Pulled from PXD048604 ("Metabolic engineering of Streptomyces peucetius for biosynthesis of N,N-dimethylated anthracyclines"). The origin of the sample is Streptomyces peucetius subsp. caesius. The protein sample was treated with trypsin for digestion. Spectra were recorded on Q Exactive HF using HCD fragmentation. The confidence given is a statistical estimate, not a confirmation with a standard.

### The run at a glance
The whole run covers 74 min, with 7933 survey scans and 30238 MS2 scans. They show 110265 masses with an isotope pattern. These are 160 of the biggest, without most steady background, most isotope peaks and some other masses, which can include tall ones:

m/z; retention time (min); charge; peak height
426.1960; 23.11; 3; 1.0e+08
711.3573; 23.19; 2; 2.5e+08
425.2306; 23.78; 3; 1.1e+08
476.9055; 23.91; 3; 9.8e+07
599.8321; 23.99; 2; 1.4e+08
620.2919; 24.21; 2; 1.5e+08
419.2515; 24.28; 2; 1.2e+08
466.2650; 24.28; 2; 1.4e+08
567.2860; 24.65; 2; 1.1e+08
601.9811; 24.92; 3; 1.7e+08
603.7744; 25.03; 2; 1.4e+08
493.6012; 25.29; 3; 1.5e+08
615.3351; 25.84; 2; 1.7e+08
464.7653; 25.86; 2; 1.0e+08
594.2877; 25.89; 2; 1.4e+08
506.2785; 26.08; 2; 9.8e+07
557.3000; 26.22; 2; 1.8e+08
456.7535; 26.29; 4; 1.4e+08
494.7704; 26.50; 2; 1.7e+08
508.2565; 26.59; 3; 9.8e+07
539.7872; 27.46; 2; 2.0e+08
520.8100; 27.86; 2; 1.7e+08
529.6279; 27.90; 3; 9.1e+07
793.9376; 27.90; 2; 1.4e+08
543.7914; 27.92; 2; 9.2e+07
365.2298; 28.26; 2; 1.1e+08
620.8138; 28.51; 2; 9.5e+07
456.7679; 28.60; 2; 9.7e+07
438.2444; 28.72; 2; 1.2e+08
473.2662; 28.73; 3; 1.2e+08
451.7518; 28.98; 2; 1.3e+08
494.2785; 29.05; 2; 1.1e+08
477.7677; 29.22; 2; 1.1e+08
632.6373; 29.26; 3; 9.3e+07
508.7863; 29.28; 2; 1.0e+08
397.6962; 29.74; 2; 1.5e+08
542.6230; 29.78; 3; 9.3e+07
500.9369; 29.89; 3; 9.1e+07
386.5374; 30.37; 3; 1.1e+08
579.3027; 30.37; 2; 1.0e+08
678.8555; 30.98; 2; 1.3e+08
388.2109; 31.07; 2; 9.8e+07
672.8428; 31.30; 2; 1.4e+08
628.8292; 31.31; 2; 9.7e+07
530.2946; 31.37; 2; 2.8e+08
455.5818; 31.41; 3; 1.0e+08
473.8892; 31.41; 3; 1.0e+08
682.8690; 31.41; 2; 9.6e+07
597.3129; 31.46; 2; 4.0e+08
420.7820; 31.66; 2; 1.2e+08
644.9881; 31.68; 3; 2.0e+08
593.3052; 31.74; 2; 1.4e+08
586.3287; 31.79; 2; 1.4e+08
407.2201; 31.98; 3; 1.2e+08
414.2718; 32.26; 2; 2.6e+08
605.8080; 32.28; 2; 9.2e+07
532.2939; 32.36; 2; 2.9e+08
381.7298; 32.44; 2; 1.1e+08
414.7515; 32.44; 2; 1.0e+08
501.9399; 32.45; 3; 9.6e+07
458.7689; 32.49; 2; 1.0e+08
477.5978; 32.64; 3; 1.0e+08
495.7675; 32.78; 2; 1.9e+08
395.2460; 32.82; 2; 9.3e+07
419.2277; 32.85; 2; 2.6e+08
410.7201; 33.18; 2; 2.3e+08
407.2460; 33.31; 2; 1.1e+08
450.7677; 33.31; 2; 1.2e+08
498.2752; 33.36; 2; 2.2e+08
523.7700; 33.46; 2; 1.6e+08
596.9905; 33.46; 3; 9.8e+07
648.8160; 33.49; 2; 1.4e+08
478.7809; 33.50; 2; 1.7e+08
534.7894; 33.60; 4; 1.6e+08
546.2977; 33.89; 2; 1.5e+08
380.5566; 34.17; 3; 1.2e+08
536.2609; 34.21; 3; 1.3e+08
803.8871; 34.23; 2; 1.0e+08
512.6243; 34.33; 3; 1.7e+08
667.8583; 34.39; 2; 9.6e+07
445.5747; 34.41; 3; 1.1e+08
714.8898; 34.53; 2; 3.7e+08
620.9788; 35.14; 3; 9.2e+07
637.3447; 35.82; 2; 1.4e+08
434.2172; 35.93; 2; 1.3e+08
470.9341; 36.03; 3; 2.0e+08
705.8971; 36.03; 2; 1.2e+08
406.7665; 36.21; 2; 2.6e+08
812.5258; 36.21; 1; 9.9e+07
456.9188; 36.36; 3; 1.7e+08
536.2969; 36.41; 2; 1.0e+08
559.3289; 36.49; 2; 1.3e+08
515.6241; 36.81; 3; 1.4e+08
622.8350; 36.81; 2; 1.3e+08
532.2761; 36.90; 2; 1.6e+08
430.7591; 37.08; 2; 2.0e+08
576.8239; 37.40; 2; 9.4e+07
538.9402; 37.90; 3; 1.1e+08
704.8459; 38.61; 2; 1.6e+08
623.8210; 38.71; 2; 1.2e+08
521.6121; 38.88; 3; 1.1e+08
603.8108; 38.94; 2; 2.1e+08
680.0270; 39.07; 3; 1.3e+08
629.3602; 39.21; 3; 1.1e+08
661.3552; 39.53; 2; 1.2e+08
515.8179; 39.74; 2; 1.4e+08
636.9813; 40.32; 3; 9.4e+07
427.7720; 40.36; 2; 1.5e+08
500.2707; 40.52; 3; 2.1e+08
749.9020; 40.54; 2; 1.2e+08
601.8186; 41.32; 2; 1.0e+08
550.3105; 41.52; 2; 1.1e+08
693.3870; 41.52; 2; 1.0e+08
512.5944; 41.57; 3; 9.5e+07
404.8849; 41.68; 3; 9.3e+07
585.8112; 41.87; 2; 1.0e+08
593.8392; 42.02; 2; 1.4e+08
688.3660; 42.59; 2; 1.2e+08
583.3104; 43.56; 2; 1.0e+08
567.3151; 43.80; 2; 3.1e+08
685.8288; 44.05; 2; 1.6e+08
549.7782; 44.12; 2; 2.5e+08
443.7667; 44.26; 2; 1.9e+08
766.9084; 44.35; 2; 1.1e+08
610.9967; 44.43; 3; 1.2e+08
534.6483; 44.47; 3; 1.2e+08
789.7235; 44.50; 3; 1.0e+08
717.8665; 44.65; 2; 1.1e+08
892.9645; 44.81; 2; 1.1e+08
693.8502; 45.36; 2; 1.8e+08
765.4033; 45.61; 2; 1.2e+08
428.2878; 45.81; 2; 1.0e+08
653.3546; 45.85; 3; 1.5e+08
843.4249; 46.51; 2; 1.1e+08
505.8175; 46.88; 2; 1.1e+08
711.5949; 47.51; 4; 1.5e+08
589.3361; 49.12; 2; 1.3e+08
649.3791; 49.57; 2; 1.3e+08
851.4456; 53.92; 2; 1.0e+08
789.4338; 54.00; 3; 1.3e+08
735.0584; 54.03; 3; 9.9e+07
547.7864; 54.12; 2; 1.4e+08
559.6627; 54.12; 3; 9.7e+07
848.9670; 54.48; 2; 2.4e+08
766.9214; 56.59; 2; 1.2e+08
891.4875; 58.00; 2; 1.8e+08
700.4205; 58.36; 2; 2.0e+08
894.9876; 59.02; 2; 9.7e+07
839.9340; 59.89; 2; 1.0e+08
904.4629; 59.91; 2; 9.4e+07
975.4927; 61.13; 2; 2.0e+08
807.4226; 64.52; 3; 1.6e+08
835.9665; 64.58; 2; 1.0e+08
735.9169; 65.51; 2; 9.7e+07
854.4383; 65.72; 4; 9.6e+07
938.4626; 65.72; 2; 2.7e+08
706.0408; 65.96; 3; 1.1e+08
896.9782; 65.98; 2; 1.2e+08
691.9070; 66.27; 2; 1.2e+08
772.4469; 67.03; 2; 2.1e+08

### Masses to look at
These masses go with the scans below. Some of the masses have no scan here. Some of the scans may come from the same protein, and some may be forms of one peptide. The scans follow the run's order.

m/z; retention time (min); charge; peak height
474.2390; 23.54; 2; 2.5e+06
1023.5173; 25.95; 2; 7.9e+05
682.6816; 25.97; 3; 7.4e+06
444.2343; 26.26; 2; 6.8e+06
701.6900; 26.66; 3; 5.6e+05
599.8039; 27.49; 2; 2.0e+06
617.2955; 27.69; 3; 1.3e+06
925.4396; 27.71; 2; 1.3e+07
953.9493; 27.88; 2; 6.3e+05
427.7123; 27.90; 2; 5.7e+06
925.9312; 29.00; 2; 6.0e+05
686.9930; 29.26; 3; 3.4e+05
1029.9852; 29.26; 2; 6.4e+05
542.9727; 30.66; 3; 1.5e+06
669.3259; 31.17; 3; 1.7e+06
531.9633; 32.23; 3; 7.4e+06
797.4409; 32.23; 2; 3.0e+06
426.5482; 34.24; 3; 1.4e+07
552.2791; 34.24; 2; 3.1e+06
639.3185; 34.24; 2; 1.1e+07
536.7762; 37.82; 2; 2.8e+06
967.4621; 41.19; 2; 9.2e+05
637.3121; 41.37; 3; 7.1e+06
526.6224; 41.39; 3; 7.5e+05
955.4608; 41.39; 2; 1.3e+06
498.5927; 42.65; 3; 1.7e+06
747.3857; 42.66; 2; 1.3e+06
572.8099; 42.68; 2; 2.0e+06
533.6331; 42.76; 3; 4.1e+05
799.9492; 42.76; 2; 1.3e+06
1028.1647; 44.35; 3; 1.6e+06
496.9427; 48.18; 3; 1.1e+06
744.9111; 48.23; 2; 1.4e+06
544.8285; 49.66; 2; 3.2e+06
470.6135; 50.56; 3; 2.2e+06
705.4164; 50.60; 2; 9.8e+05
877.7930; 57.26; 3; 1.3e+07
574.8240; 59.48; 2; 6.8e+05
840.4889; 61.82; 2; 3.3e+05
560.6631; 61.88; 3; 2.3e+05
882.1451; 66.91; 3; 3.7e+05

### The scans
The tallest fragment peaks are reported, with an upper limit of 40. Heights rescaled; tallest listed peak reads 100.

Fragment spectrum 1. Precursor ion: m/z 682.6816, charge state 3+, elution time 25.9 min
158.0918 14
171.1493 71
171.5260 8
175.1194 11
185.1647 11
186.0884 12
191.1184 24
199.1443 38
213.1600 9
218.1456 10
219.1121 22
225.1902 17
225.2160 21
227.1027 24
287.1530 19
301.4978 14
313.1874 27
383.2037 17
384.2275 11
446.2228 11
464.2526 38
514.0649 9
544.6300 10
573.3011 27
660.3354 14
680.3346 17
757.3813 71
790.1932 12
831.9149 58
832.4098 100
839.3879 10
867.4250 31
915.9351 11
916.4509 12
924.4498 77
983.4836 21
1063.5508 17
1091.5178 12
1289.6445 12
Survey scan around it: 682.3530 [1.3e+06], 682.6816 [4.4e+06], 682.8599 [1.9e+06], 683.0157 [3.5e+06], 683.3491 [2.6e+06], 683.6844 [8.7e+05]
Peak labels:
832.4098	y15^2+ isotope
924.4498	y17^2+
171.1493	a2
757.3813	y7
831.9149	y15^2+
464.2526	b5-NH3
199.1443	b2
867.4250	y16^2+
313.1874	b3
573.3011	y5
227.1027	internal PE
983.4836	y9
287.1530	y5^2+
383.2037	internal PER
680.3346	internal PERPAE
1063.5508	b10
158.0918	y1-NH3
660.3354	y6
1289.6445	b12
186.0884	internal NA
915.9351	y17-NH3^2+
175.1194	y1
384.2275	b4
Suggested sequence: VVNAPERPAEPEPSPEATR, fairly confident, 90%

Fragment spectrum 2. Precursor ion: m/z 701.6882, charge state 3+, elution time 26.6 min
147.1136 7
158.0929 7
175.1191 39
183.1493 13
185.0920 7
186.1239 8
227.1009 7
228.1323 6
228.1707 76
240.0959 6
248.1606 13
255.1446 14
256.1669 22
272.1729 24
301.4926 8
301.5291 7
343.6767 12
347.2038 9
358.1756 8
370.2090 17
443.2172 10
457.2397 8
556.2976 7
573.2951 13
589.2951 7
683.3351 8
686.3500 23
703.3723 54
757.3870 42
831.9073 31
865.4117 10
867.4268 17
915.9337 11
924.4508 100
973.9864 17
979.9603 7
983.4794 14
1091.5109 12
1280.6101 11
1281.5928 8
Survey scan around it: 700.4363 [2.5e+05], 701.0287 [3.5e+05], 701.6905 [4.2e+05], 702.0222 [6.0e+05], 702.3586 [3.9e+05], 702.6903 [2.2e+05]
Relative to scan 1, the neutral mass is about 57.02 Da heavier. Recurring here: scan 1's y1, y5, y7, y9, y15^2+, y16^2+ and y17^2+. Moved by the same mass: that scan's b2 to 256.1669, b3 to 370.2090.
Peak labels:
924.4508	y17^2+
228.1707	a2
757.3870	y7
175.1191	y1
831.9073	y15^2+
256.1669	b2
867.4268	y16^2+
973.9864	y18^2+
370.2090	b3
983.4794	y9
573.2951	y5
915.9337	y17-NH3^2+
1280.6101	y12
347.2038	y3
227.1009	internal PE
158.0929	y1-NH3
185.0920	internal PS
Suggested sequence: (cam)-VVNAPERPAEPEPSPEATR, fairly confident, 85%

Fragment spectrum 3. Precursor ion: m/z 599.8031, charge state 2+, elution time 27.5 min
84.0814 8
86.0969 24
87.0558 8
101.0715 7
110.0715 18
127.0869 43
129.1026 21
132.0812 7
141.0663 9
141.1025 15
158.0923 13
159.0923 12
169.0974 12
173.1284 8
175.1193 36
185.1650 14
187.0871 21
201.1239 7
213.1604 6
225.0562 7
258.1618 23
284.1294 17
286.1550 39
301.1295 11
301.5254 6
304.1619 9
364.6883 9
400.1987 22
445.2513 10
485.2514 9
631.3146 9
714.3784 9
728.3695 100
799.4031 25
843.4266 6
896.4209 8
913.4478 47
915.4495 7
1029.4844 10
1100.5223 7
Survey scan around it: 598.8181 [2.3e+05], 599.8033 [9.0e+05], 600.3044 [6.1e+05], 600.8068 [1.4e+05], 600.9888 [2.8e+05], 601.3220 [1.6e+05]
Peak labels:
728.3695	y7
913.4478	y9
286.1550	b2
175.1193	y1
799.4031	y8
258.1618	a2
400.1987	b3
141.1025	internal AP-CO
158.0923	y1-NH3
159.0923	imm(W)
169.0974	internal AP
301.1295	internal WN
445.2513	y4
631.3146	y6
364.6883	y7^2+
896.4209	b9
87.0558	imm(N)
101.0715	imm(Q)
Suggested sequence: VWNAPGEAAQR, confident, 99%

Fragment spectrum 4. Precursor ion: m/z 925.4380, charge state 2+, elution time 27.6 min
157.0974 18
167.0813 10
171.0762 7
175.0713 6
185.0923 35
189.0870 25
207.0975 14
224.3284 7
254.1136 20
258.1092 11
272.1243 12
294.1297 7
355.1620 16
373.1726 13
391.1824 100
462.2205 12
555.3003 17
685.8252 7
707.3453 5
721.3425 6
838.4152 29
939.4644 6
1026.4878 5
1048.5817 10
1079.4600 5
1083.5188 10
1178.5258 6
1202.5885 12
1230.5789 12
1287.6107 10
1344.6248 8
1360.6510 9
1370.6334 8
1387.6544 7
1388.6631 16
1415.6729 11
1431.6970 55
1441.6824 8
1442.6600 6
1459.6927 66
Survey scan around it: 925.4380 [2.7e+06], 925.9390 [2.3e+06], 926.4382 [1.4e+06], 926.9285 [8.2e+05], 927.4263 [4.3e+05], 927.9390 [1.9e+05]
Peak labels:
391.1824	y4
1459.6927	b15
1431.6970	a15
185.0923	internal PS
838.4152	b8
189.0870	y2-H2O
254.1136	b3-NH3
157.0974	b2
555.3003	b5
1388.6631	b14
207.0975	y2
373.1726	y4-H2O
272.1243	internal PSS
462.2205	y5
1202.5885	a12
1230.5789	b12
1287.6107	b13
167.0813	internal PS-H2O
1083.5188	b11
1441.6824	b15-H2O
1370.6334	b14-H2O
685.8252	b14-H2O^2+
294.1297	y3
939.4644	b9
721.3425	b15-H2O^2+
1442.6600	b15-NH3
175.0713	internal SS
1026.4878	b10
Suggested sequence: VGNQRPADTSGFGTAPSST, confident, 99%

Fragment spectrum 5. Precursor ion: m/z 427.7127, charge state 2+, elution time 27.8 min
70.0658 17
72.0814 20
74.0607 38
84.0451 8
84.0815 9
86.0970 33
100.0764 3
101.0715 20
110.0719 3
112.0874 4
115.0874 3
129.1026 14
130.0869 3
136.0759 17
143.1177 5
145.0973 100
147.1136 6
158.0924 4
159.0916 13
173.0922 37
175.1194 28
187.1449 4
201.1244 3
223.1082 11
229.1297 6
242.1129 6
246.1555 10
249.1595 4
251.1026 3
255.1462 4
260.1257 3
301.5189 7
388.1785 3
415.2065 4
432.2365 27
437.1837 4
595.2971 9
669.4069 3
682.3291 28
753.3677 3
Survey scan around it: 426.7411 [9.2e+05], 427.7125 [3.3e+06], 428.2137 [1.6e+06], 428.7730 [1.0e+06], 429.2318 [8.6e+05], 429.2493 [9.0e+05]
Peak labels:
145.0973	a2
74.0607	a1
173.0922	b2
175.1194	y1
682.3291	y5
432.2365	y3
136.0759	imm(Y)
159.0916	imm(W)
223.1082	internal SY-CO
246.1555	y2
595.2971	y4
229.1297	y2-NH3
242.1129	b3-H2O
437.1837	internal SYW
415.2065	y3-NH3
112.0874	imm(R-NH3)
158.0924	y1-NH3
260.1257	b3
251.1026	internal SY
753.3677	y6
Suggested sequence: TASYWAR, confident, 99%

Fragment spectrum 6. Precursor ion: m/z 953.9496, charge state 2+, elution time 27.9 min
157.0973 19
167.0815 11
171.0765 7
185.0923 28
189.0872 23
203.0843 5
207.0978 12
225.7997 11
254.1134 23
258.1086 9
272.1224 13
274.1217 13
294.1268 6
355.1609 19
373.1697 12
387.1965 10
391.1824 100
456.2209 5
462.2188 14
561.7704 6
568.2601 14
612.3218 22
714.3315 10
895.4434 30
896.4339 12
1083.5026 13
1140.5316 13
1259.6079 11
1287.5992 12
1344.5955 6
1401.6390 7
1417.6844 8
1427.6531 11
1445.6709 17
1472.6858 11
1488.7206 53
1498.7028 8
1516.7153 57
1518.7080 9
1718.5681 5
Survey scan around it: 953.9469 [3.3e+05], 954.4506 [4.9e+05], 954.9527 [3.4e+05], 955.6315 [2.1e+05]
Compared with scan 4, the neutral mass is about 57.02 Da heavier. The peaks in common include scan 4's y2, y3, y4 and y5. Moved by the same mass: that scan's b5 to 612.3218, b8 to 895.4434, b11 to 1140.5316, b12 to 1287.5992, b14 to 1445.6709.
Peak labels:
391.1824	y4
1516.7153	b15
1488.7206	a15
895.4434	b8
185.0923	internal PS
189.0872	y2-H2O
254.1134	internal PSS-H2O
612.3218	b5
157.0973	b1
1445.6709	b14
462.2188	y5
1140.5316	b11
272.1224	internal PSS
1287.5992	b12
207.0978	y2
373.1697	y4-H2O
1427.6531	b14-H2O
1259.6079	a12
167.0815	internal PS-H2O
714.3315	b14-H2O^2+
1498.7028	b15-H2O
1417.6844	a14
294.1268	y3
561.7704	b11-H2O^2+
456.2209	b4
Suggested sequence: (cam)-VGNQRPADTSGFGTAPSST, leaning, 65%

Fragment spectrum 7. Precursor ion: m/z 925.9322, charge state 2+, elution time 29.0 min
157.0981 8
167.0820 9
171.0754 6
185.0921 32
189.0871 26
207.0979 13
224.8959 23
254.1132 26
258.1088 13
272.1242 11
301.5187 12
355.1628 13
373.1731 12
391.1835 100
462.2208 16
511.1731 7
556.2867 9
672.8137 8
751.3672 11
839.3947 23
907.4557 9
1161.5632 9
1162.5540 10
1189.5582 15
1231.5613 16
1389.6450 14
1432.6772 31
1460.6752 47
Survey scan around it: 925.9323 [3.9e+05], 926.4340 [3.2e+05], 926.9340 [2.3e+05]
Against scan 4, this peptide measures about 0.99 Da heavier. Recurring here: that scan's b2, y2, y4 and y5. Moved by the same mass: that scan's b5 to 556.2867, b8 to 839.3947, b12 to 1231.5613, b14 to 1389.6450, b15 to 1460.6752.
Peak labels:
391.1835	y4
1460.6752	b15
185.0921	internal PS
1432.6772	a15
189.0871	y2-H2O
254.1132	b3-H2O
839.3947	b8
1231.5613	b12
462.2208	y5
1389.6450	b14
207.0979	y2
373.1731	y4-H2O
272.1242	b3
167.0820	internal PS-H2O
556.2867	b5
157.0981	b2
Suggested sequence: VGN(deam)QRPADTSGFGTAPSST, fairly confident, 85%

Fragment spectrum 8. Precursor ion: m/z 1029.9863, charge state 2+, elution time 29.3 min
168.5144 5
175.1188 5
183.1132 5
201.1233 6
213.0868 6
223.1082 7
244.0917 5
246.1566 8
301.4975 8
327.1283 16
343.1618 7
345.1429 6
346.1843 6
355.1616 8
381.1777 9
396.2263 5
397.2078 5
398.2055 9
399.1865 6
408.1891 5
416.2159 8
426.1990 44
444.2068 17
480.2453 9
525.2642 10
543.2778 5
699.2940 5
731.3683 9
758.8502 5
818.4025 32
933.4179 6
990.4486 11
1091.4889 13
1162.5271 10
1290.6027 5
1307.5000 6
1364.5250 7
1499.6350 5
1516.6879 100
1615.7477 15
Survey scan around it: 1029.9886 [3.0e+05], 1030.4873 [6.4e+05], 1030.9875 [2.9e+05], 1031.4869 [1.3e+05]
Peak labels:
1516.6879	y15
426.1990	b5-H2O
818.4025	y8
444.2068	b5
327.1283	b4-H2O
1615.7477	y16
1091.4889	y11
990.4486	y10
525.2642	b6-H2O
1162.5271	y12
731.3683	y7
355.1616	internal PEQ
246.1566	y2
416.2159	a5
343.1618	internal SPSA
345.1429	b4
201.1233	internal TV
933.4179	y9
244.0917	b3
758.8502	y15^2+
183.1132	internal TV-H2O
175.1188	y1
1499.6350	y15-NH3
1290.6027	y13
543.2778	b6
Suggested sequence: GGETVVPEQATGDSPSATEAR, confident, 99%

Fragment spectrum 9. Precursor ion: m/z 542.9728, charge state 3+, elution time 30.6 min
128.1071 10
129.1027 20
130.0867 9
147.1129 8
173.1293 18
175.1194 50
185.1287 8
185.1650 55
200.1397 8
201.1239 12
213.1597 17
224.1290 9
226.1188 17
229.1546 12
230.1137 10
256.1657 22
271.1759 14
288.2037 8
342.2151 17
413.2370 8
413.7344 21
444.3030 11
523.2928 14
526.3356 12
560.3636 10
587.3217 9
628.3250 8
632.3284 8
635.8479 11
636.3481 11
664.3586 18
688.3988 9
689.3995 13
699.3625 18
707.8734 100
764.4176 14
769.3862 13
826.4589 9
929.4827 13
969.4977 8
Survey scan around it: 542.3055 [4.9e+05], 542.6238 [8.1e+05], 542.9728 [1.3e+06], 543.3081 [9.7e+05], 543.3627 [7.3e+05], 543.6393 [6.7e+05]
Peak labels:
707.8734	y13^2+
185.1650	a2
175.1194	y1
699.3625	y13-NH3^2+
664.3586	y12^2+
173.1293	internal LS-CO
213.1597	b2
226.1188	internal PQ
271.1759	y2-NH3
523.2928	y9^2+
764.4176	y14^2+
929.4827	y8-NH3
201.1239	internal LS
636.3481	y11^2+ isotope
444.3030	y3
635.8479	y11^2+
587.3217	y10^2+
288.2037	y2
Suggested sequence: VLSGPQVTATNDRLR, confident, 99%

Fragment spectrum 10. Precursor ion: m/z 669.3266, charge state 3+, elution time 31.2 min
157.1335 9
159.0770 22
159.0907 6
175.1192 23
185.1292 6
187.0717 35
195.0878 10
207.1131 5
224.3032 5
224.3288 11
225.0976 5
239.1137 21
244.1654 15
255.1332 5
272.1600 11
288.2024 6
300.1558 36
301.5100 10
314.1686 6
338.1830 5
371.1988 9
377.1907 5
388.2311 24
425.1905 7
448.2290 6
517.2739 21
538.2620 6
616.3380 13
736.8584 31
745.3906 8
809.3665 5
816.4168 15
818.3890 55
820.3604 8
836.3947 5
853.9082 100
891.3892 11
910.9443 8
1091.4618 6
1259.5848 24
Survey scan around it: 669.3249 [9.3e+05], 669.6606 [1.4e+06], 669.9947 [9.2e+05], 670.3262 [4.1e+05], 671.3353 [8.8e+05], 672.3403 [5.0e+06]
Peak labels:
853.9082	y17^2+
818.3890	y16^2+
300.1558	b3
187.0717	b2
736.8584	y15^2+
1259.5848	y13
388.2311	y4
175.1192	y1
159.0770	a2
517.2739	y5
816.4168	y8
616.3380	y6
272.1600	a3
157.1335	internal AI-CO
745.3906	y7
538.2620	b11^2+
185.1292	internal AI
448.2290	internal AYGR
377.1907	internal YGR
Suggested sequence: DAIAYGRPGSSDAEVEAAAR, confident, 99%

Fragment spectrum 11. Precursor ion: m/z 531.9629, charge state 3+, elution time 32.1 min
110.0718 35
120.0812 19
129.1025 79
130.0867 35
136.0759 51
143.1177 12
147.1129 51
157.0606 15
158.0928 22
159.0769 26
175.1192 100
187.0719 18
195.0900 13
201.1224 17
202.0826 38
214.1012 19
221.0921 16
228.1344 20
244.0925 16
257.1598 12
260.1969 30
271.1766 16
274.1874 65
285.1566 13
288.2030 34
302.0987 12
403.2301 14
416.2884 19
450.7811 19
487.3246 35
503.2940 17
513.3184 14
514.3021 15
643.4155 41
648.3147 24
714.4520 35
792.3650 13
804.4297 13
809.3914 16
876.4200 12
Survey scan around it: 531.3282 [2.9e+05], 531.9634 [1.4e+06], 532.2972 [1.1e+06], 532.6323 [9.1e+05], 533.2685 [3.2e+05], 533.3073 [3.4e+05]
Peak labels:
129.1025	y1-H2O
147.1129	y1
643.4155	y7
202.0826	b2
714.4520	y8
130.0867	y1-NH3
487.3246	y5
110.0718	imm(H)
260.1969	y2
228.1344	internal AGV
416.2884	y4
809.3914	b8
285.1566	internal NIG
792.3650	b8-NH3
Suggested sequence: SNIGHTQAAAGVAGVIK, confident, 99%
Protein: Polyketide synthase (C4TAQ7)

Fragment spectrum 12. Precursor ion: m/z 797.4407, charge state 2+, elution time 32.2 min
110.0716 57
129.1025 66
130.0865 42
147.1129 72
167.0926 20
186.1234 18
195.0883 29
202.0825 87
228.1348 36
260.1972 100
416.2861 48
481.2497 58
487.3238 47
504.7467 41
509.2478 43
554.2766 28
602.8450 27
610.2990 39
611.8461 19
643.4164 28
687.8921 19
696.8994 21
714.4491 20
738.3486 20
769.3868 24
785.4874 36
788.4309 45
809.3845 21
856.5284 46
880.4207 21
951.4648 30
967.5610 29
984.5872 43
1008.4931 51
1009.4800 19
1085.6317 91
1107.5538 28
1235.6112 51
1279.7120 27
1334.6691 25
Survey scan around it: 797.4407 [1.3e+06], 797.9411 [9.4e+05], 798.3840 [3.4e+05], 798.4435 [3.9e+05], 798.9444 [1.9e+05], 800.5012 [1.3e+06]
Same neutral mass as scan 11, in a different charge state and at about the same time. Shared peaks include scan 11's b2, b8, y1, y2, y4, y5, y7 and y8.
Peak labels:
260.1972	y2
1085.6317	y12
202.0825	b2
147.1129	y1
129.1025	y1-H2O
481.2497	a5
110.0716	imm(H)
1008.4931	b11
1235.6112	b14
416.2861	y4
487.3238	y5
856.5284	y10
788.4309	precursor-H2O^2+
984.5872	y11
509.2478	b5
130.0865	y1-NH3
504.7467	b11^2+
610.2990	b6
228.1348	internal NI
785.4874	y9
951.4648	b10
967.5610	y11-NH3
195.0883	internal GH
554.2766	b12^2+
643.4164	y7
1107.5538	b12
1279.7120	y14
602.8450	y13-H2O^2+
1334.6691	b15
809.3845	b8
696.8994	y15^2+
880.4207	b9
714.4491	y8
167.0926	internal GH-CO
738.3486	b7
611.8461	y13^2+
687.8921	y15-H2O^2+
Suggested sequence: SNIGHTQAAAGVAGVIK, confident, 99%
Protein: Polyketide synthase (C4TAQ7)

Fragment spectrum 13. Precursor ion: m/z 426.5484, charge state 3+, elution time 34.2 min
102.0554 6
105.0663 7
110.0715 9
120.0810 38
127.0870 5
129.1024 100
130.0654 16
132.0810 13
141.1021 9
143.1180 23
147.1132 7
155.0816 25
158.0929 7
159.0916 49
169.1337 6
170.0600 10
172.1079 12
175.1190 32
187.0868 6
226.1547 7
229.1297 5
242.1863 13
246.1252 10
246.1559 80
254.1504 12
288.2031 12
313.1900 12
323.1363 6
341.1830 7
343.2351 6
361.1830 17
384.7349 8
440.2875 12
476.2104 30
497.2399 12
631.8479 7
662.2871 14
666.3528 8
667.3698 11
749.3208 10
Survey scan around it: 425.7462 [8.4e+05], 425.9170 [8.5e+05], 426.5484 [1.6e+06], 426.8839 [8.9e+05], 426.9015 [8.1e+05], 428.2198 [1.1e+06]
Peak labels:
246.1559	y2
159.0916	imm(W)
120.0810	imm(F)
175.1190	y1
476.2104	y4
155.0816	internal PG
361.1830	y3
662.2871	y5
254.1504	internal PGV
749.3208	y6
341.1830	internal PGVS
158.0929	y1-NH3
226.1547	internal KP
323.1363	y5-NH3^2+
127.0870	internal PG-CO
229.1297	y2-NH3
Suggested sequence: FKPGVSWDDAR, confident, 99%

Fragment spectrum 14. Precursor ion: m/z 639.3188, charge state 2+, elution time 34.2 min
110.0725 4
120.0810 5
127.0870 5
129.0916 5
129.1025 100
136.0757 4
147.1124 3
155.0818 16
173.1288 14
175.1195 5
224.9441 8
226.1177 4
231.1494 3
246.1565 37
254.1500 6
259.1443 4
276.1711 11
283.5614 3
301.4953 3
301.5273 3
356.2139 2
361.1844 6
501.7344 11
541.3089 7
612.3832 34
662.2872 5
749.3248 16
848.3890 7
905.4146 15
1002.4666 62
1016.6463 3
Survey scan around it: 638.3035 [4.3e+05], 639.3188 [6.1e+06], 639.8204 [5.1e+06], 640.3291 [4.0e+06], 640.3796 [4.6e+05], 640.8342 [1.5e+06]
Same neutral mass as scan 13, in a different charge state and at about the same time. Shared peaks include that scan's y1, y2, y3, y5 and y6.
Peak labels:
1002.4666	y9
246.1565	y2
155.0818	internal PG
749.3248	y6
905.4146	y8
501.7344	y9^2+
276.1711	b2
848.3890	y7
361.1844	y3
254.1500	internal PGV
120.0810	imm(F)
175.1195	y1
127.0870	internal PG-CO
662.2872	y5
259.1443	b2-NH3
Suggested sequence: FKPGVSWDDAR, confident, 99%

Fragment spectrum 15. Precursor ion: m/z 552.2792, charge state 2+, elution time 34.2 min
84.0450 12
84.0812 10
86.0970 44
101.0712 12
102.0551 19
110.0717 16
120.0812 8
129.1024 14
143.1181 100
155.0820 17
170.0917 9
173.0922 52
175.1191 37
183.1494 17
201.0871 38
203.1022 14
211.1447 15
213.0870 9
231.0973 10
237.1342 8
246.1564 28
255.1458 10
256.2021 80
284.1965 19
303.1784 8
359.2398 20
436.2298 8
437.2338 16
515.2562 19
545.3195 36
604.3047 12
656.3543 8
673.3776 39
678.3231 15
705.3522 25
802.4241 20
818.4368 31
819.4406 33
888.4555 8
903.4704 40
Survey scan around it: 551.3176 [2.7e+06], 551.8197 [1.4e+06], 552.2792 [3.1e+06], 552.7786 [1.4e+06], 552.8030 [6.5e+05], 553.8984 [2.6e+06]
Peak labels:
173.0922	a2
86.0970	imm(L/I)
903.4704	y7
673.3776	y5
201.0871	b2
175.1191	y1
545.3195	y4
246.1564	y2
359.2398	y3
802.4241	y6
102.0551	imm(E)
84.0450	imm(E-H2O)
101.0712	imm(Q)
656.3543	y5-NH3
Suggested sequence: AETEQWLAR, confident, 99%
Protein: Uncharacterized protein (OGH68_08235, A0ABY6I3B2)

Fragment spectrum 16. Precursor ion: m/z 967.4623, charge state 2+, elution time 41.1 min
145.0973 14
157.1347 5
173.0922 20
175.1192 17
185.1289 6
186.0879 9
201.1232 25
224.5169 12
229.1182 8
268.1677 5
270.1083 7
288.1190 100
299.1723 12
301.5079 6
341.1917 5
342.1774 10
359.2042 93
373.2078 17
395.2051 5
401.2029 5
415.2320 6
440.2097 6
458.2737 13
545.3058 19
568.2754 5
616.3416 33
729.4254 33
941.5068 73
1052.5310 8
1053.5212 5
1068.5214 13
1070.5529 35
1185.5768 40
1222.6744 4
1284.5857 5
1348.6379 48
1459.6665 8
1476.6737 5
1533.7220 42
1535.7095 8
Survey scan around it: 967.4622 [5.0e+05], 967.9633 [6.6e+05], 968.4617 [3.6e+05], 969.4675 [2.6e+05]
Peak labels:
288.1190	b3
359.2042	y3
941.5068	y9
1348.6379	y12
1533.7220	y14
1185.5768	y11
1070.5529	y10
729.4254	y7
616.3416	y6
201.1232	internal DI-CO
173.0922	b2
545.3058	y5
175.1192	y1
373.2078	a4
145.0973	a2
458.2737	y4
299.1723	internal IGQ
342.1774	y3-NH3
186.0879	internal GQ
229.1182	internal DI
1052.5310	y10-H2O
1459.6665	y13-NH3
270.1083	b3-H2O
185.1289	internal IA
440.2097	b5-H2O
157.1347	internal IA-CO
568.2754	b6-H2O
1053.5212	y10-NH3
341.1917	y3-H2O
401.2029	b4
Suggested sequence: TADIGQYDEPDIASVPSR, confident, 99%

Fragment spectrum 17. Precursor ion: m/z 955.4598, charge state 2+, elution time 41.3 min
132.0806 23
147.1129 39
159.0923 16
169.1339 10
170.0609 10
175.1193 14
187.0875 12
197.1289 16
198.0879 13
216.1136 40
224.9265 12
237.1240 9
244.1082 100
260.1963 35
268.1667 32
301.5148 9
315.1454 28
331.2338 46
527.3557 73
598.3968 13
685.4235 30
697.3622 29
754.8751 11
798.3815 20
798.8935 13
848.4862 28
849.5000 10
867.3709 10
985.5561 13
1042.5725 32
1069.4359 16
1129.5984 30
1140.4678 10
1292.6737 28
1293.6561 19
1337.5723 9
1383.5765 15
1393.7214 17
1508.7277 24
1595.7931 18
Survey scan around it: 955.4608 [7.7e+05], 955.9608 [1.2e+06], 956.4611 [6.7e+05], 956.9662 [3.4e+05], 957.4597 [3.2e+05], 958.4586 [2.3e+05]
Peak labels:
244.1082	b2
527.3557	y5
331.2338	y3
216.1136	a2
147.1129	y1
260.1963	y2
1042.5725	y10
268.1667	internal APV
1129.5984	y11
685.4235	y7
697.3622	y13^2+
848.4862	y8
1292.6737	y12
315.1454	b3
1508.7277	y14
798.3815	y15^2+
1595.7931	y15
1393.7214	y13
159.0923	imm(W)
197.1289	internal PV
1383.5765	b13
985.5561	y9
598.3968	y6
754.8751	y14^2+
169.1339	internal PV-CO
Suggested sequence: GWASN(deam)TYSGHYSAPVALK, confident, 99%

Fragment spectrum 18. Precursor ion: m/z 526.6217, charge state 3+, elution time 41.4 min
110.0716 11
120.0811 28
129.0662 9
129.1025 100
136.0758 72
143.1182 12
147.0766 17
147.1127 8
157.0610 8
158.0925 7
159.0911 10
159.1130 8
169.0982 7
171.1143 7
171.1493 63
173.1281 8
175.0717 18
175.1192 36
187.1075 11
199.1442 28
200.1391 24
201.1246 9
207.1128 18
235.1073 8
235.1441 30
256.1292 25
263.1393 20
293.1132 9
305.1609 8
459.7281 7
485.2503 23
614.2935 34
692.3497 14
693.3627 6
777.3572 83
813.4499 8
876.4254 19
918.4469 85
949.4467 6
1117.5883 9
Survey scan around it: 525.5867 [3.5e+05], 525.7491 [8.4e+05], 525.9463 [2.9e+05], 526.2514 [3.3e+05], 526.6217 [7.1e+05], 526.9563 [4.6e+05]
Peak labels:
918.4469	y7
136.0758	imm(Y)
171.1493	a2
175.1192	y1
199.1442	b2
692.3497	y5
159.0911	imm(W)
1117.5883	y9
459.7281	y7^2+
158.0925	y1-NH3
693.3627	b12-H2O^2+
Suggested sequence: VVVYAKPEWYAPR, fairly confident, 90%
Probably co-isolated: SSVYEYFR/2 at m/z 525.75, with b2 175.0717, y3 485.2503, y4 614.2935, y5 777.3572, y6 876.4254

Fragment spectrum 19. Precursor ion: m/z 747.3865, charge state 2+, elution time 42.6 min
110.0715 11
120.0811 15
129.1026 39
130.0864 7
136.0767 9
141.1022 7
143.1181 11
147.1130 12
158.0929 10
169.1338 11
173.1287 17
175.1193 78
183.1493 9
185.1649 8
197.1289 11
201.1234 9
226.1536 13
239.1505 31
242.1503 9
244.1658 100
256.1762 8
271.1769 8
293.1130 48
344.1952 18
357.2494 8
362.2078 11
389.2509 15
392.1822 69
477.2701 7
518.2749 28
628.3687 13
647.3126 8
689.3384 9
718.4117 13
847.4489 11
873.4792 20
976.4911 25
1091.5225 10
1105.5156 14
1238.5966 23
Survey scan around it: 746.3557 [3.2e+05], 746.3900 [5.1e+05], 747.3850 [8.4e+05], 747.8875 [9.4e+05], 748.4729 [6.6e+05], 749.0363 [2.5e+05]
Peak labels:
175.1193	y1
239.1505	b2-NH3
518.2749	b4
976.4911	b8
1238.5966	y10
389.2509	y3
120.0811	imm(F)
1105.5156	b9
718.4117	y6
847.4489	y7
1091.5225	y9
158.0929	y1-NH3
689.3384	y11-NH3^2+
647.3126	b5
271.1769	y2-NH3
256.1762	b2
Suggested sequence: VRFDEESLETLR, confident, 99%

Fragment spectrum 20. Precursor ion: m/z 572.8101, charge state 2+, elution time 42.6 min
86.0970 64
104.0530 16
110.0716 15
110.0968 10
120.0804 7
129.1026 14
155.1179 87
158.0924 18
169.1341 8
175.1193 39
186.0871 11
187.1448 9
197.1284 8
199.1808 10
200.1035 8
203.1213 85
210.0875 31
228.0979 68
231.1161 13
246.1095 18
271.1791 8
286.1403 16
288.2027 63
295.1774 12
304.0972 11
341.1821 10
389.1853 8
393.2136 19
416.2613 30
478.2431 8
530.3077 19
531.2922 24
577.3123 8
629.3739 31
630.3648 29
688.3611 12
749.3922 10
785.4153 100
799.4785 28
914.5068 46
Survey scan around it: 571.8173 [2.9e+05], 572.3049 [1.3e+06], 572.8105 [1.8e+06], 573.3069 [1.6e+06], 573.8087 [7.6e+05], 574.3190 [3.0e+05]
Peak labels:
203.1213	a2
86.0970	imm(L/I)
288.2027	y2
914.5068	y9
175.1193	y1
629.3739	y6
416.2613	y4
799.4785	y8
530.3077	y5
158.0924	y1-NH3
286.1403	internal DGL
104.0530	imm(M)
231.1161	b2
304.0972	internal MDG
271.1791	y2-NH3
Suggested sequence: VMDGLVNGALR, confident, 99%

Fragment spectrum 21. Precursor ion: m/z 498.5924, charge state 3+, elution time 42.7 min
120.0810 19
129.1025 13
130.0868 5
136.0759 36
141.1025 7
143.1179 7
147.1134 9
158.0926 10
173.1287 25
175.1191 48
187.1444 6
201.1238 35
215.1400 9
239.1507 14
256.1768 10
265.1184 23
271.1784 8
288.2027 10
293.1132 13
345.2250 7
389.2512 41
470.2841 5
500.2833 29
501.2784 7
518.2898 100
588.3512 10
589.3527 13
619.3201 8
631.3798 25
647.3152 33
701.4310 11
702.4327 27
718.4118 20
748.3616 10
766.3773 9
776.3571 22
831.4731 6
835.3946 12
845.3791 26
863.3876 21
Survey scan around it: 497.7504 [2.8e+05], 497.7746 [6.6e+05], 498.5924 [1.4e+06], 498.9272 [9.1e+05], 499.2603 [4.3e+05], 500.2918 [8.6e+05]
Same neutral mass as scan 19, in a different charge state and at about the same time. The peaks in common include that scan's b2, b5, y1, y3 and y6.
Peak labels:
518.2898	y4
175.1191	y1
389.2512	y3
201.1238	internal SL
647.3152	b5
500.2833	y4-H2O
845.3791	b7-H2O
173.1287	internal SL-CO
631.3798	y5
776.3571	b6
863.3876	b7
718.4118	y6
120.0810	b2-NH3^2+
239.1507	b2-NH3
835.3946	a7
748.3616	a6
158.0926	y1-NH3
288.2027	y2
256.1768	b2
215.1400	internal TL
271.1784	y2-NH3
619.3201	a5
187.1444	internal TL-CO
Suggested sequence: VRFDEESLETLR, confident, 99%

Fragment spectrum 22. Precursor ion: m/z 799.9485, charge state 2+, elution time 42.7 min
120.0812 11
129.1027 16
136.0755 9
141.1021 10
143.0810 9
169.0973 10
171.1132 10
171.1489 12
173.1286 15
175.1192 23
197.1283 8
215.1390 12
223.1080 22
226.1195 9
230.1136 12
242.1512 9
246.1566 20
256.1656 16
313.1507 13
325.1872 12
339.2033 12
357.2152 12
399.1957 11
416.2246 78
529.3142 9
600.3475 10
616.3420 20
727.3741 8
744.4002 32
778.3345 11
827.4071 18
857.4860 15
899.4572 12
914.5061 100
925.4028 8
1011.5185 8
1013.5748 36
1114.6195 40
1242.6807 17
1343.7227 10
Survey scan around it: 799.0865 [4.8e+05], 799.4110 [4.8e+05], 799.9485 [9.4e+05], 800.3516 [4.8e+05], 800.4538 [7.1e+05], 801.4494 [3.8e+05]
Peak labels:
914.5061	y9
416.2246	y4
1114.6195	y11
1013.5748	y10
744.4002	y7
175.1192	y1
616.3420	y6
1242.6807	y12
256.1656	b3
857.4860	y8
339.2033	b4-H2O
215.1390	internal LT
230.1136	internal TQ
357.2152	b4
399.1957	y4-NH3
171.1132	internal GI
1343.7227	y13
529.3142	y5
143.0810	b2
242.1512	internal IQ
197.1283	internal LT-H2O
727.3741	y7-NH3
Suggested sequence: AALTQTVGIQSLPSGR, confident, 99%

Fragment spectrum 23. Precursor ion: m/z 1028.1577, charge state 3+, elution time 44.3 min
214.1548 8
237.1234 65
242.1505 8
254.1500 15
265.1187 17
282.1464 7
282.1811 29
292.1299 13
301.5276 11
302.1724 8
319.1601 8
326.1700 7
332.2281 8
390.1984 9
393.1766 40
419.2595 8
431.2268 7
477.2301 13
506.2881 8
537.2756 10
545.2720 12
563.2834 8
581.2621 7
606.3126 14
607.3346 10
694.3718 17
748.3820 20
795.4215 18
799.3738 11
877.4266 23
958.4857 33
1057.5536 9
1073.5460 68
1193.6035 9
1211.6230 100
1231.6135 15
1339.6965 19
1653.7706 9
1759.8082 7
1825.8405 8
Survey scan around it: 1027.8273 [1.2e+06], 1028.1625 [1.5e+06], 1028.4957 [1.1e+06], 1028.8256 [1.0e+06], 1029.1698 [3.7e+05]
Peak labels: nothing assigned
Suggested sequence: not identified

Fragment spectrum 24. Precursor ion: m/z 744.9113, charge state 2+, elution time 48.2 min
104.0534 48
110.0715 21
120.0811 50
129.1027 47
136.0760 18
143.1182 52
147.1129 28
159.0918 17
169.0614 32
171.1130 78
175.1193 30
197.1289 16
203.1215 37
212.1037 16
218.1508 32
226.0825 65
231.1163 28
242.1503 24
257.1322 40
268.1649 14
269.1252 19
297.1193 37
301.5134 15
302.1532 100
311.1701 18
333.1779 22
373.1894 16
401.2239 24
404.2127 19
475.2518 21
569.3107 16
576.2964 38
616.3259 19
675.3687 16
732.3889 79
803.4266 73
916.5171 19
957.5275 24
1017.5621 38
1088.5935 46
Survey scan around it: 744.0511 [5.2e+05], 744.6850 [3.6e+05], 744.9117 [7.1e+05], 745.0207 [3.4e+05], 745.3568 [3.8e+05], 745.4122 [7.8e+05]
Peak labels:
302.1532	b3
732.3889	y8
171.1130	b2
803.4266	y9
143.1182	a2
104.0534	imm(M)
129.1027	y1-H2O
1088.5935	y12
1017.5621	y11
576.2964	y6
203.1215	internal VM-CO
218.1508	y2
147.1129	y1
231.1163	internal VM
401.2239	b4
242.1503	internal LAG
333.1779	y3
475.2518	y5
404.2127	y4
916.5171	y10
675.3687	y7
Suggested sequence: AVMVATLAGVTAADAK, confident, 99%

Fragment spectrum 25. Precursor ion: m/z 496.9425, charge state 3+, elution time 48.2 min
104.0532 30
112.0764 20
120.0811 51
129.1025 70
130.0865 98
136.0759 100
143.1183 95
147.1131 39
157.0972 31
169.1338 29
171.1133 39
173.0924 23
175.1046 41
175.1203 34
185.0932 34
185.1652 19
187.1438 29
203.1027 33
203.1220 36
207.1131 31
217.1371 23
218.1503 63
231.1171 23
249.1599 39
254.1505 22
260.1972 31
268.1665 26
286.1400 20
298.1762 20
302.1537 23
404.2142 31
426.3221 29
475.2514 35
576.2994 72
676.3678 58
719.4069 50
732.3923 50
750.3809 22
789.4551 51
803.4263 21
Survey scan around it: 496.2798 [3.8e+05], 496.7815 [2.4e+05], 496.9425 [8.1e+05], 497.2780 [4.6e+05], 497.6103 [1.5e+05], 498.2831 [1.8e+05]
Same neutral mass as scan 24, in a different charge state and at about the same time. Recurring here: that scan's b3, y1, y2, y4, y5, y6, y8 and y9.
Peak labels:
130.0865	y1-NH3
143.1183	a2
576.2994	y6
129.1025	y1-H2O
218.1503	y2
732.3923	y8
171.1133	b2
147.1131	y1
475.2514	y5
404.2142	y4
104.0532	imm(M)
302.1537	b3
803.4263	y9
Suggested sequence: AVMVATLAGVTAADAK, confident, 99%

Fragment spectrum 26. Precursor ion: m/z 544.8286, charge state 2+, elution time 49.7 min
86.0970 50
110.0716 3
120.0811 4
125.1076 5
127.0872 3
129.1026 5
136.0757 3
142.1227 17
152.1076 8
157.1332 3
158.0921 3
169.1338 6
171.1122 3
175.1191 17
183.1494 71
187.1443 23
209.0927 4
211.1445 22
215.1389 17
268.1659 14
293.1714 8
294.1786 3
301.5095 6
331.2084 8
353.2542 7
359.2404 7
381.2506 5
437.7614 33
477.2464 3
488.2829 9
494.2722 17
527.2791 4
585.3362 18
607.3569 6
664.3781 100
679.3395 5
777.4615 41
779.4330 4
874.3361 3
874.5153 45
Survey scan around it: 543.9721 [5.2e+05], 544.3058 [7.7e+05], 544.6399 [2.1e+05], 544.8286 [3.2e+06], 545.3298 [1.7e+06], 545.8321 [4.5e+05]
Peak labels:
664.3781	y6
183.1494	internal PL-CO
86.0970	imm(L/I)
874.5153	y8
777.4615	y7
437.7614	y8^2+
187.1443	a2
211.1445	internal PL
494.2722	y4
215.1389	b2
175.1191	y1
268.1659	internal PLG
488.2829	y9^2+
331.2084	y3
607.3569	y5
381.2506	internal PLGL
171.1122	internal LG
477.2464	y4-NH3
294.1786	b3-H2O
136.0757	imm(Y)
158.0921	y1-NH3
Suggested sequence: LTPLGLYGVR, confident, 99%
Protein: Uncharacterized protein (OGH68_08235, A0ABY6I3B2)

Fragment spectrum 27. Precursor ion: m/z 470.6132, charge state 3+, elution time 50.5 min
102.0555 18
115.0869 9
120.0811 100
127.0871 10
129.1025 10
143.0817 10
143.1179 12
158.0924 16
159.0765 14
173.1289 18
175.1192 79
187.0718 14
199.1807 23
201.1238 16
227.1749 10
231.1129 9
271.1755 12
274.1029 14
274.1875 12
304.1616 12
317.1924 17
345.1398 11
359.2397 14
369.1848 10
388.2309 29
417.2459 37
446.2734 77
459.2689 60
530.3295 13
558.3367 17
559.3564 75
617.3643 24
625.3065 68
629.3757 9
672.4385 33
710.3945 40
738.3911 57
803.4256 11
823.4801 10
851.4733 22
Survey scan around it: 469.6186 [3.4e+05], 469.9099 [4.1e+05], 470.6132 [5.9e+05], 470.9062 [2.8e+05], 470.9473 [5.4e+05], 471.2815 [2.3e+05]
Peak labels:
175.1192	y1
446.2734	y4
559.3564	y5
625.3065	b7
738.3911	b8
710.3945	a8
672.4385	y6
199.1807	internal IL-CO
851.4733	b9
173.1289	internal LS-CO
158.0924	y1-NH3
201.1238	internal LS
359.2397	y3
159.0765	internal SA
187.0718	internal DA
271.1755	y2-NH3
369.1848	b3
227.1749	internal IL
823.4801	a9
143.0817	internal AA
115.0869	internal AA-CO
Suggested sequence: RPDAAGGILLSALR, confident, 99%
Probably co-isolated: EFGFTAEAVAAAAR/3 at m/z 470.91, with y3 317.1924, y4 388.2309, y5 459.2689, y6 558.3367, y7 629.3757

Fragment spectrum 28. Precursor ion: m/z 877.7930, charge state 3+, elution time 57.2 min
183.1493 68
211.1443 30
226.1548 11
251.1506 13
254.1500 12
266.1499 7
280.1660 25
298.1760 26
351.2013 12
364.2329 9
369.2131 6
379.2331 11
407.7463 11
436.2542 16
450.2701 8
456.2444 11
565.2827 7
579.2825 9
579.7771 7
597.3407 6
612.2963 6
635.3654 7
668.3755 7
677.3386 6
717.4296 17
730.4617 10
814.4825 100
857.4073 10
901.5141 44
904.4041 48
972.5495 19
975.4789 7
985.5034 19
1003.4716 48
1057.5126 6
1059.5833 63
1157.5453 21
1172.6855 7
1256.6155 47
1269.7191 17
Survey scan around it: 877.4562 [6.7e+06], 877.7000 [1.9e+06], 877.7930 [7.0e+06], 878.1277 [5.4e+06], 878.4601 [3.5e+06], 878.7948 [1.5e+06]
Peak labels: nothing assigned
Suggested sequence: unidentified

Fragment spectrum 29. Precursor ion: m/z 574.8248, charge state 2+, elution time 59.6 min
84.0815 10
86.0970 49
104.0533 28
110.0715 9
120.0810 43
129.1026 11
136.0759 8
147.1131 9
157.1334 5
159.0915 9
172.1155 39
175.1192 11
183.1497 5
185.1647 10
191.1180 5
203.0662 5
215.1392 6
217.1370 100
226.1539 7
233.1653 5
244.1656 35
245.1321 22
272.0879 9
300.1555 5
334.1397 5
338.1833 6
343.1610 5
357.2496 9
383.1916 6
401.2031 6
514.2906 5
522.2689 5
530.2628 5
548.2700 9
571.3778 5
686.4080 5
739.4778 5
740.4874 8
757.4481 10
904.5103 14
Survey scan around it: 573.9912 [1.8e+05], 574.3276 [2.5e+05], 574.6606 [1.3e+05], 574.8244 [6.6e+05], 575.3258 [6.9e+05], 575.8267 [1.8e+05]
Peak labels:
217.1370	a2
86.0970	imm(L/I)
120.0810	imm(F)
244.1656	y2
104.0533	imm(M)
245.1321	b2
904.5103	y8
129.1026	y1-H2O
757.4481	y7
84.0815	imm(K-NH3)
147.1131	y1
357.2496	y3
226.1539	y2-H2O
401.2031	internal ADTL
215.1392	internal TL
334.1397	internal FAD
686.4080	y6
571.3778	y5
Suggested sequence: MLFADTLLPK, confident, 99%
Protein: D-alanyl-D-alanine carboxypeptidase (OGH68_22530, A0ABY6IHY2)

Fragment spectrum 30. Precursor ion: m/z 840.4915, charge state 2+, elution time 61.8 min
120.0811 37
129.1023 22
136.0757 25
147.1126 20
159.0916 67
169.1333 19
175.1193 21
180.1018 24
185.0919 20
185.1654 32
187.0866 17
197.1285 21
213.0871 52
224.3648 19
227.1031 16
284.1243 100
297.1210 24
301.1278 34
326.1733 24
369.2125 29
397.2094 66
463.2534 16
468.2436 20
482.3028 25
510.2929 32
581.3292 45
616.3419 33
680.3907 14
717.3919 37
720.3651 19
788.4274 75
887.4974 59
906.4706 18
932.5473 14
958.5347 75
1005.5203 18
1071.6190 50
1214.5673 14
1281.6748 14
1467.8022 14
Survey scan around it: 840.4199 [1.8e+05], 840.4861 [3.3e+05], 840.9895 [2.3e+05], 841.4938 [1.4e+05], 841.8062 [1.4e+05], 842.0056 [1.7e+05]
Peak labels:
284.1243	internal PDA
958.5347	y12
788.4274	y10
397.2094	internal PDAL
887.4974	y11
1071.6190	y13
581.3292	internal PDALLA
717.3919	y9
616.3419	y8
185.1654	a2
510.2929	internal PDALL
129.1023	y1-H2O
147.1126	y1
Suggested sequence: LVPDALLAVATGGAGAGVK, fairly confident, 90%

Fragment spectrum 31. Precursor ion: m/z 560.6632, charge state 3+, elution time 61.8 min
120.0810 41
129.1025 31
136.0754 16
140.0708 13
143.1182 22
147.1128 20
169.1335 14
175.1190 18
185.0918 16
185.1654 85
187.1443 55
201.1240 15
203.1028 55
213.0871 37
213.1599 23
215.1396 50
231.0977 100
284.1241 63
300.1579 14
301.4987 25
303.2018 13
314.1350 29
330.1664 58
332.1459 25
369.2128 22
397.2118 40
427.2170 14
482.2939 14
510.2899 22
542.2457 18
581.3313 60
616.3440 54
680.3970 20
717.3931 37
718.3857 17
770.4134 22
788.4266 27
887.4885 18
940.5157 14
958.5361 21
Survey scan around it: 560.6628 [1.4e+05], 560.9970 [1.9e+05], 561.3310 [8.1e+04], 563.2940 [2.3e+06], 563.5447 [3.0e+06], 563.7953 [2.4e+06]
The same neutral mass as scan 30, in a different charge state and at about the same time. Recurring here: scan 30's y1, y8, y9, y10, y11 and y12.
Peak labels:
185.1654	a2
284.1241	internal PDA
581.3313	internal PDALLA
616.3440	y8
717.3931	y9
129.1025	y1-H2O
788.4266	y10
213.1599	b2
510.2899	internal PDALL
770.4134	y10-H2O
958.5361	y12
147.1128	y1
887.4885	y11
940.5157	y12-H2O
300.1579	y8-NH3^2+
303.2018	y3
Suggested sequence: LVPDALLAVATGGAGAGVK, fairly confident, 90%

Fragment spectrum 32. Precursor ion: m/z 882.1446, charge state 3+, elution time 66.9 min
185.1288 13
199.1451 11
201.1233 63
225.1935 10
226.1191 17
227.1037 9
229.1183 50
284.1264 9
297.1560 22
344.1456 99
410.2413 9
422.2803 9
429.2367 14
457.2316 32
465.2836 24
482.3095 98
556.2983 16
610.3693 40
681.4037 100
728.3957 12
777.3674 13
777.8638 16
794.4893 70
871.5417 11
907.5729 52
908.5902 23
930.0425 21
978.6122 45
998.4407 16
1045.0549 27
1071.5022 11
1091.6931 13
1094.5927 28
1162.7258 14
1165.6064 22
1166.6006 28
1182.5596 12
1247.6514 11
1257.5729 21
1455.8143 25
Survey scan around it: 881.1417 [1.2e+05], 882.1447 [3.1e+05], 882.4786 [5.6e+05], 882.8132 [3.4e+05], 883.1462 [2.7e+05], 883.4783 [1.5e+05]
Peak labels:
681.4037	y6
344.1456	b3
482.3095	y4
794.4893	y7
201.1233	a2
907.5729	y8
229.1183	b2
978.6122	y9
610.3693	y5
457.2316	b4
1094.5927	y19^2+
1045.0549	y18^2+
465.2836	y4-NH3
297.1560	internal PQA
1257.5729	b10
930.0425	y16^2+
226.1191	internal PQ
777.8638	b13^2+ isotope
556.2983	b5
429.2367	a4
1162.7258	y11
185.1288	internal AL
1091.6931	y10
777.3674	b13^2+
1071.5022	b9
410.2413	internal PQAL
Suggested sequence: DLDLVDDERWPQALALLAQPPLR, confident, 99%

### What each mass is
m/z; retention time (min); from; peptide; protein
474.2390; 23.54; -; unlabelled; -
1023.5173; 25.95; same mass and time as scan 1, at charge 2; VVNAPERPAEPEPSPEATR; -
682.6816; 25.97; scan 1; VVNAPERPAEPEPSPEATR; -
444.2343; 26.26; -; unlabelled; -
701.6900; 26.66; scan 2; (cam)-VVNAPERPAEPEPSPEATR; -
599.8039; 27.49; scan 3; VWNAPGEAAQR; -
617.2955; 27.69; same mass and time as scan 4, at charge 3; VGNQRPADTSGFGTAPSST; -
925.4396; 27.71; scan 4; VGNQRPADTSGFGTAPSST; -
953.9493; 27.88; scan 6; (cam)-VGNQRPADTSGFGTAPSST (uncertain); -
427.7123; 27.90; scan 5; TASYWAR; -
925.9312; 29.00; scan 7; VGN(deam)QRPADTSGFGTAPSST; -
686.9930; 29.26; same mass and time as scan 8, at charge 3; GGETVVPEQATGDSPSATEAR; -
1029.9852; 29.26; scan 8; GGETVVPEQATGDSPSATEAR; -
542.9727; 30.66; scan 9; VLSGPQVTATNDRLR; -
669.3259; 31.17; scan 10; DAIAYGRPGSSDAEVEAAAR; -
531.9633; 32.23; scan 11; SNIGHTQAAAGVAGVIK; Polyketide synthase (C4TAQ7)
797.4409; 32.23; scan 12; SNIGHTQAAAGVAGVIK; Polyketide synthase (C4TAQ7)
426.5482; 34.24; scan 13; FKPGVSWDDAR; -
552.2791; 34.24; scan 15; AETEQWLAR; Uncharacterized protein (A0ABY6I3B2)
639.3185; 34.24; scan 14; FKPGVSWDDAR; -
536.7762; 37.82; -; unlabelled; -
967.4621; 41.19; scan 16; TADIGQYDEPDIASVPSR; -
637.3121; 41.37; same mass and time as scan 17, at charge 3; GWASN(deam)TYSGHYSAPVALK; -
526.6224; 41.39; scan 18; VVVYAKPEWYAPR; -
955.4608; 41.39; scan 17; GWASN(deam)TYSGHYSAPVALK; -
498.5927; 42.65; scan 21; VRFDEESLETLR; -
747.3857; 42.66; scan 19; VRFDEESLETLR; -
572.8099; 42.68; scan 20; VMDGLVNGALR; -
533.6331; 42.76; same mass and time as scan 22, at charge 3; AALTQTVGIQSLPSGR; -
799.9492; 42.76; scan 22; AALTQTVGIQSLPSGR; -
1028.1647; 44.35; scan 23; unlabelled; -
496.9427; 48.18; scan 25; AVMVATLAGVTAADAK; -
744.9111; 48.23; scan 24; AVMVATLAGVTAADAK; -
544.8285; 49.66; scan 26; LTPLGLYGVR; Uncharacterized protein (A0ABY6I3B2)
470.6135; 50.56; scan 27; RPDAAGGILLSALR; -
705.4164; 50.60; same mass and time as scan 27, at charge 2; RPDAAGGILLSALR; -
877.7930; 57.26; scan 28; unlabelled; -
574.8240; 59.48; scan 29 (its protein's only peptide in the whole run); MLFADTLLPK; D-alanyl-D-alanine carboxypeptidase (A0ABY6IHY2) (rests on one peptide)
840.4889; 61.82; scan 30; LVPDALLAVATGGAGAGVK; -
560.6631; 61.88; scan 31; LVPDALLAVATGGAGAGVK; -
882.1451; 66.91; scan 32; DLDLVDDERWPQALALLAQPPLR; -

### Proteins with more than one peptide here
- Scans 15 and 26: 2 peptides of Uncharacterized protein (OGH68_08235, A0ABY6I3B2). These scans cover residues 296-305 and 343-351 of its 505 residues.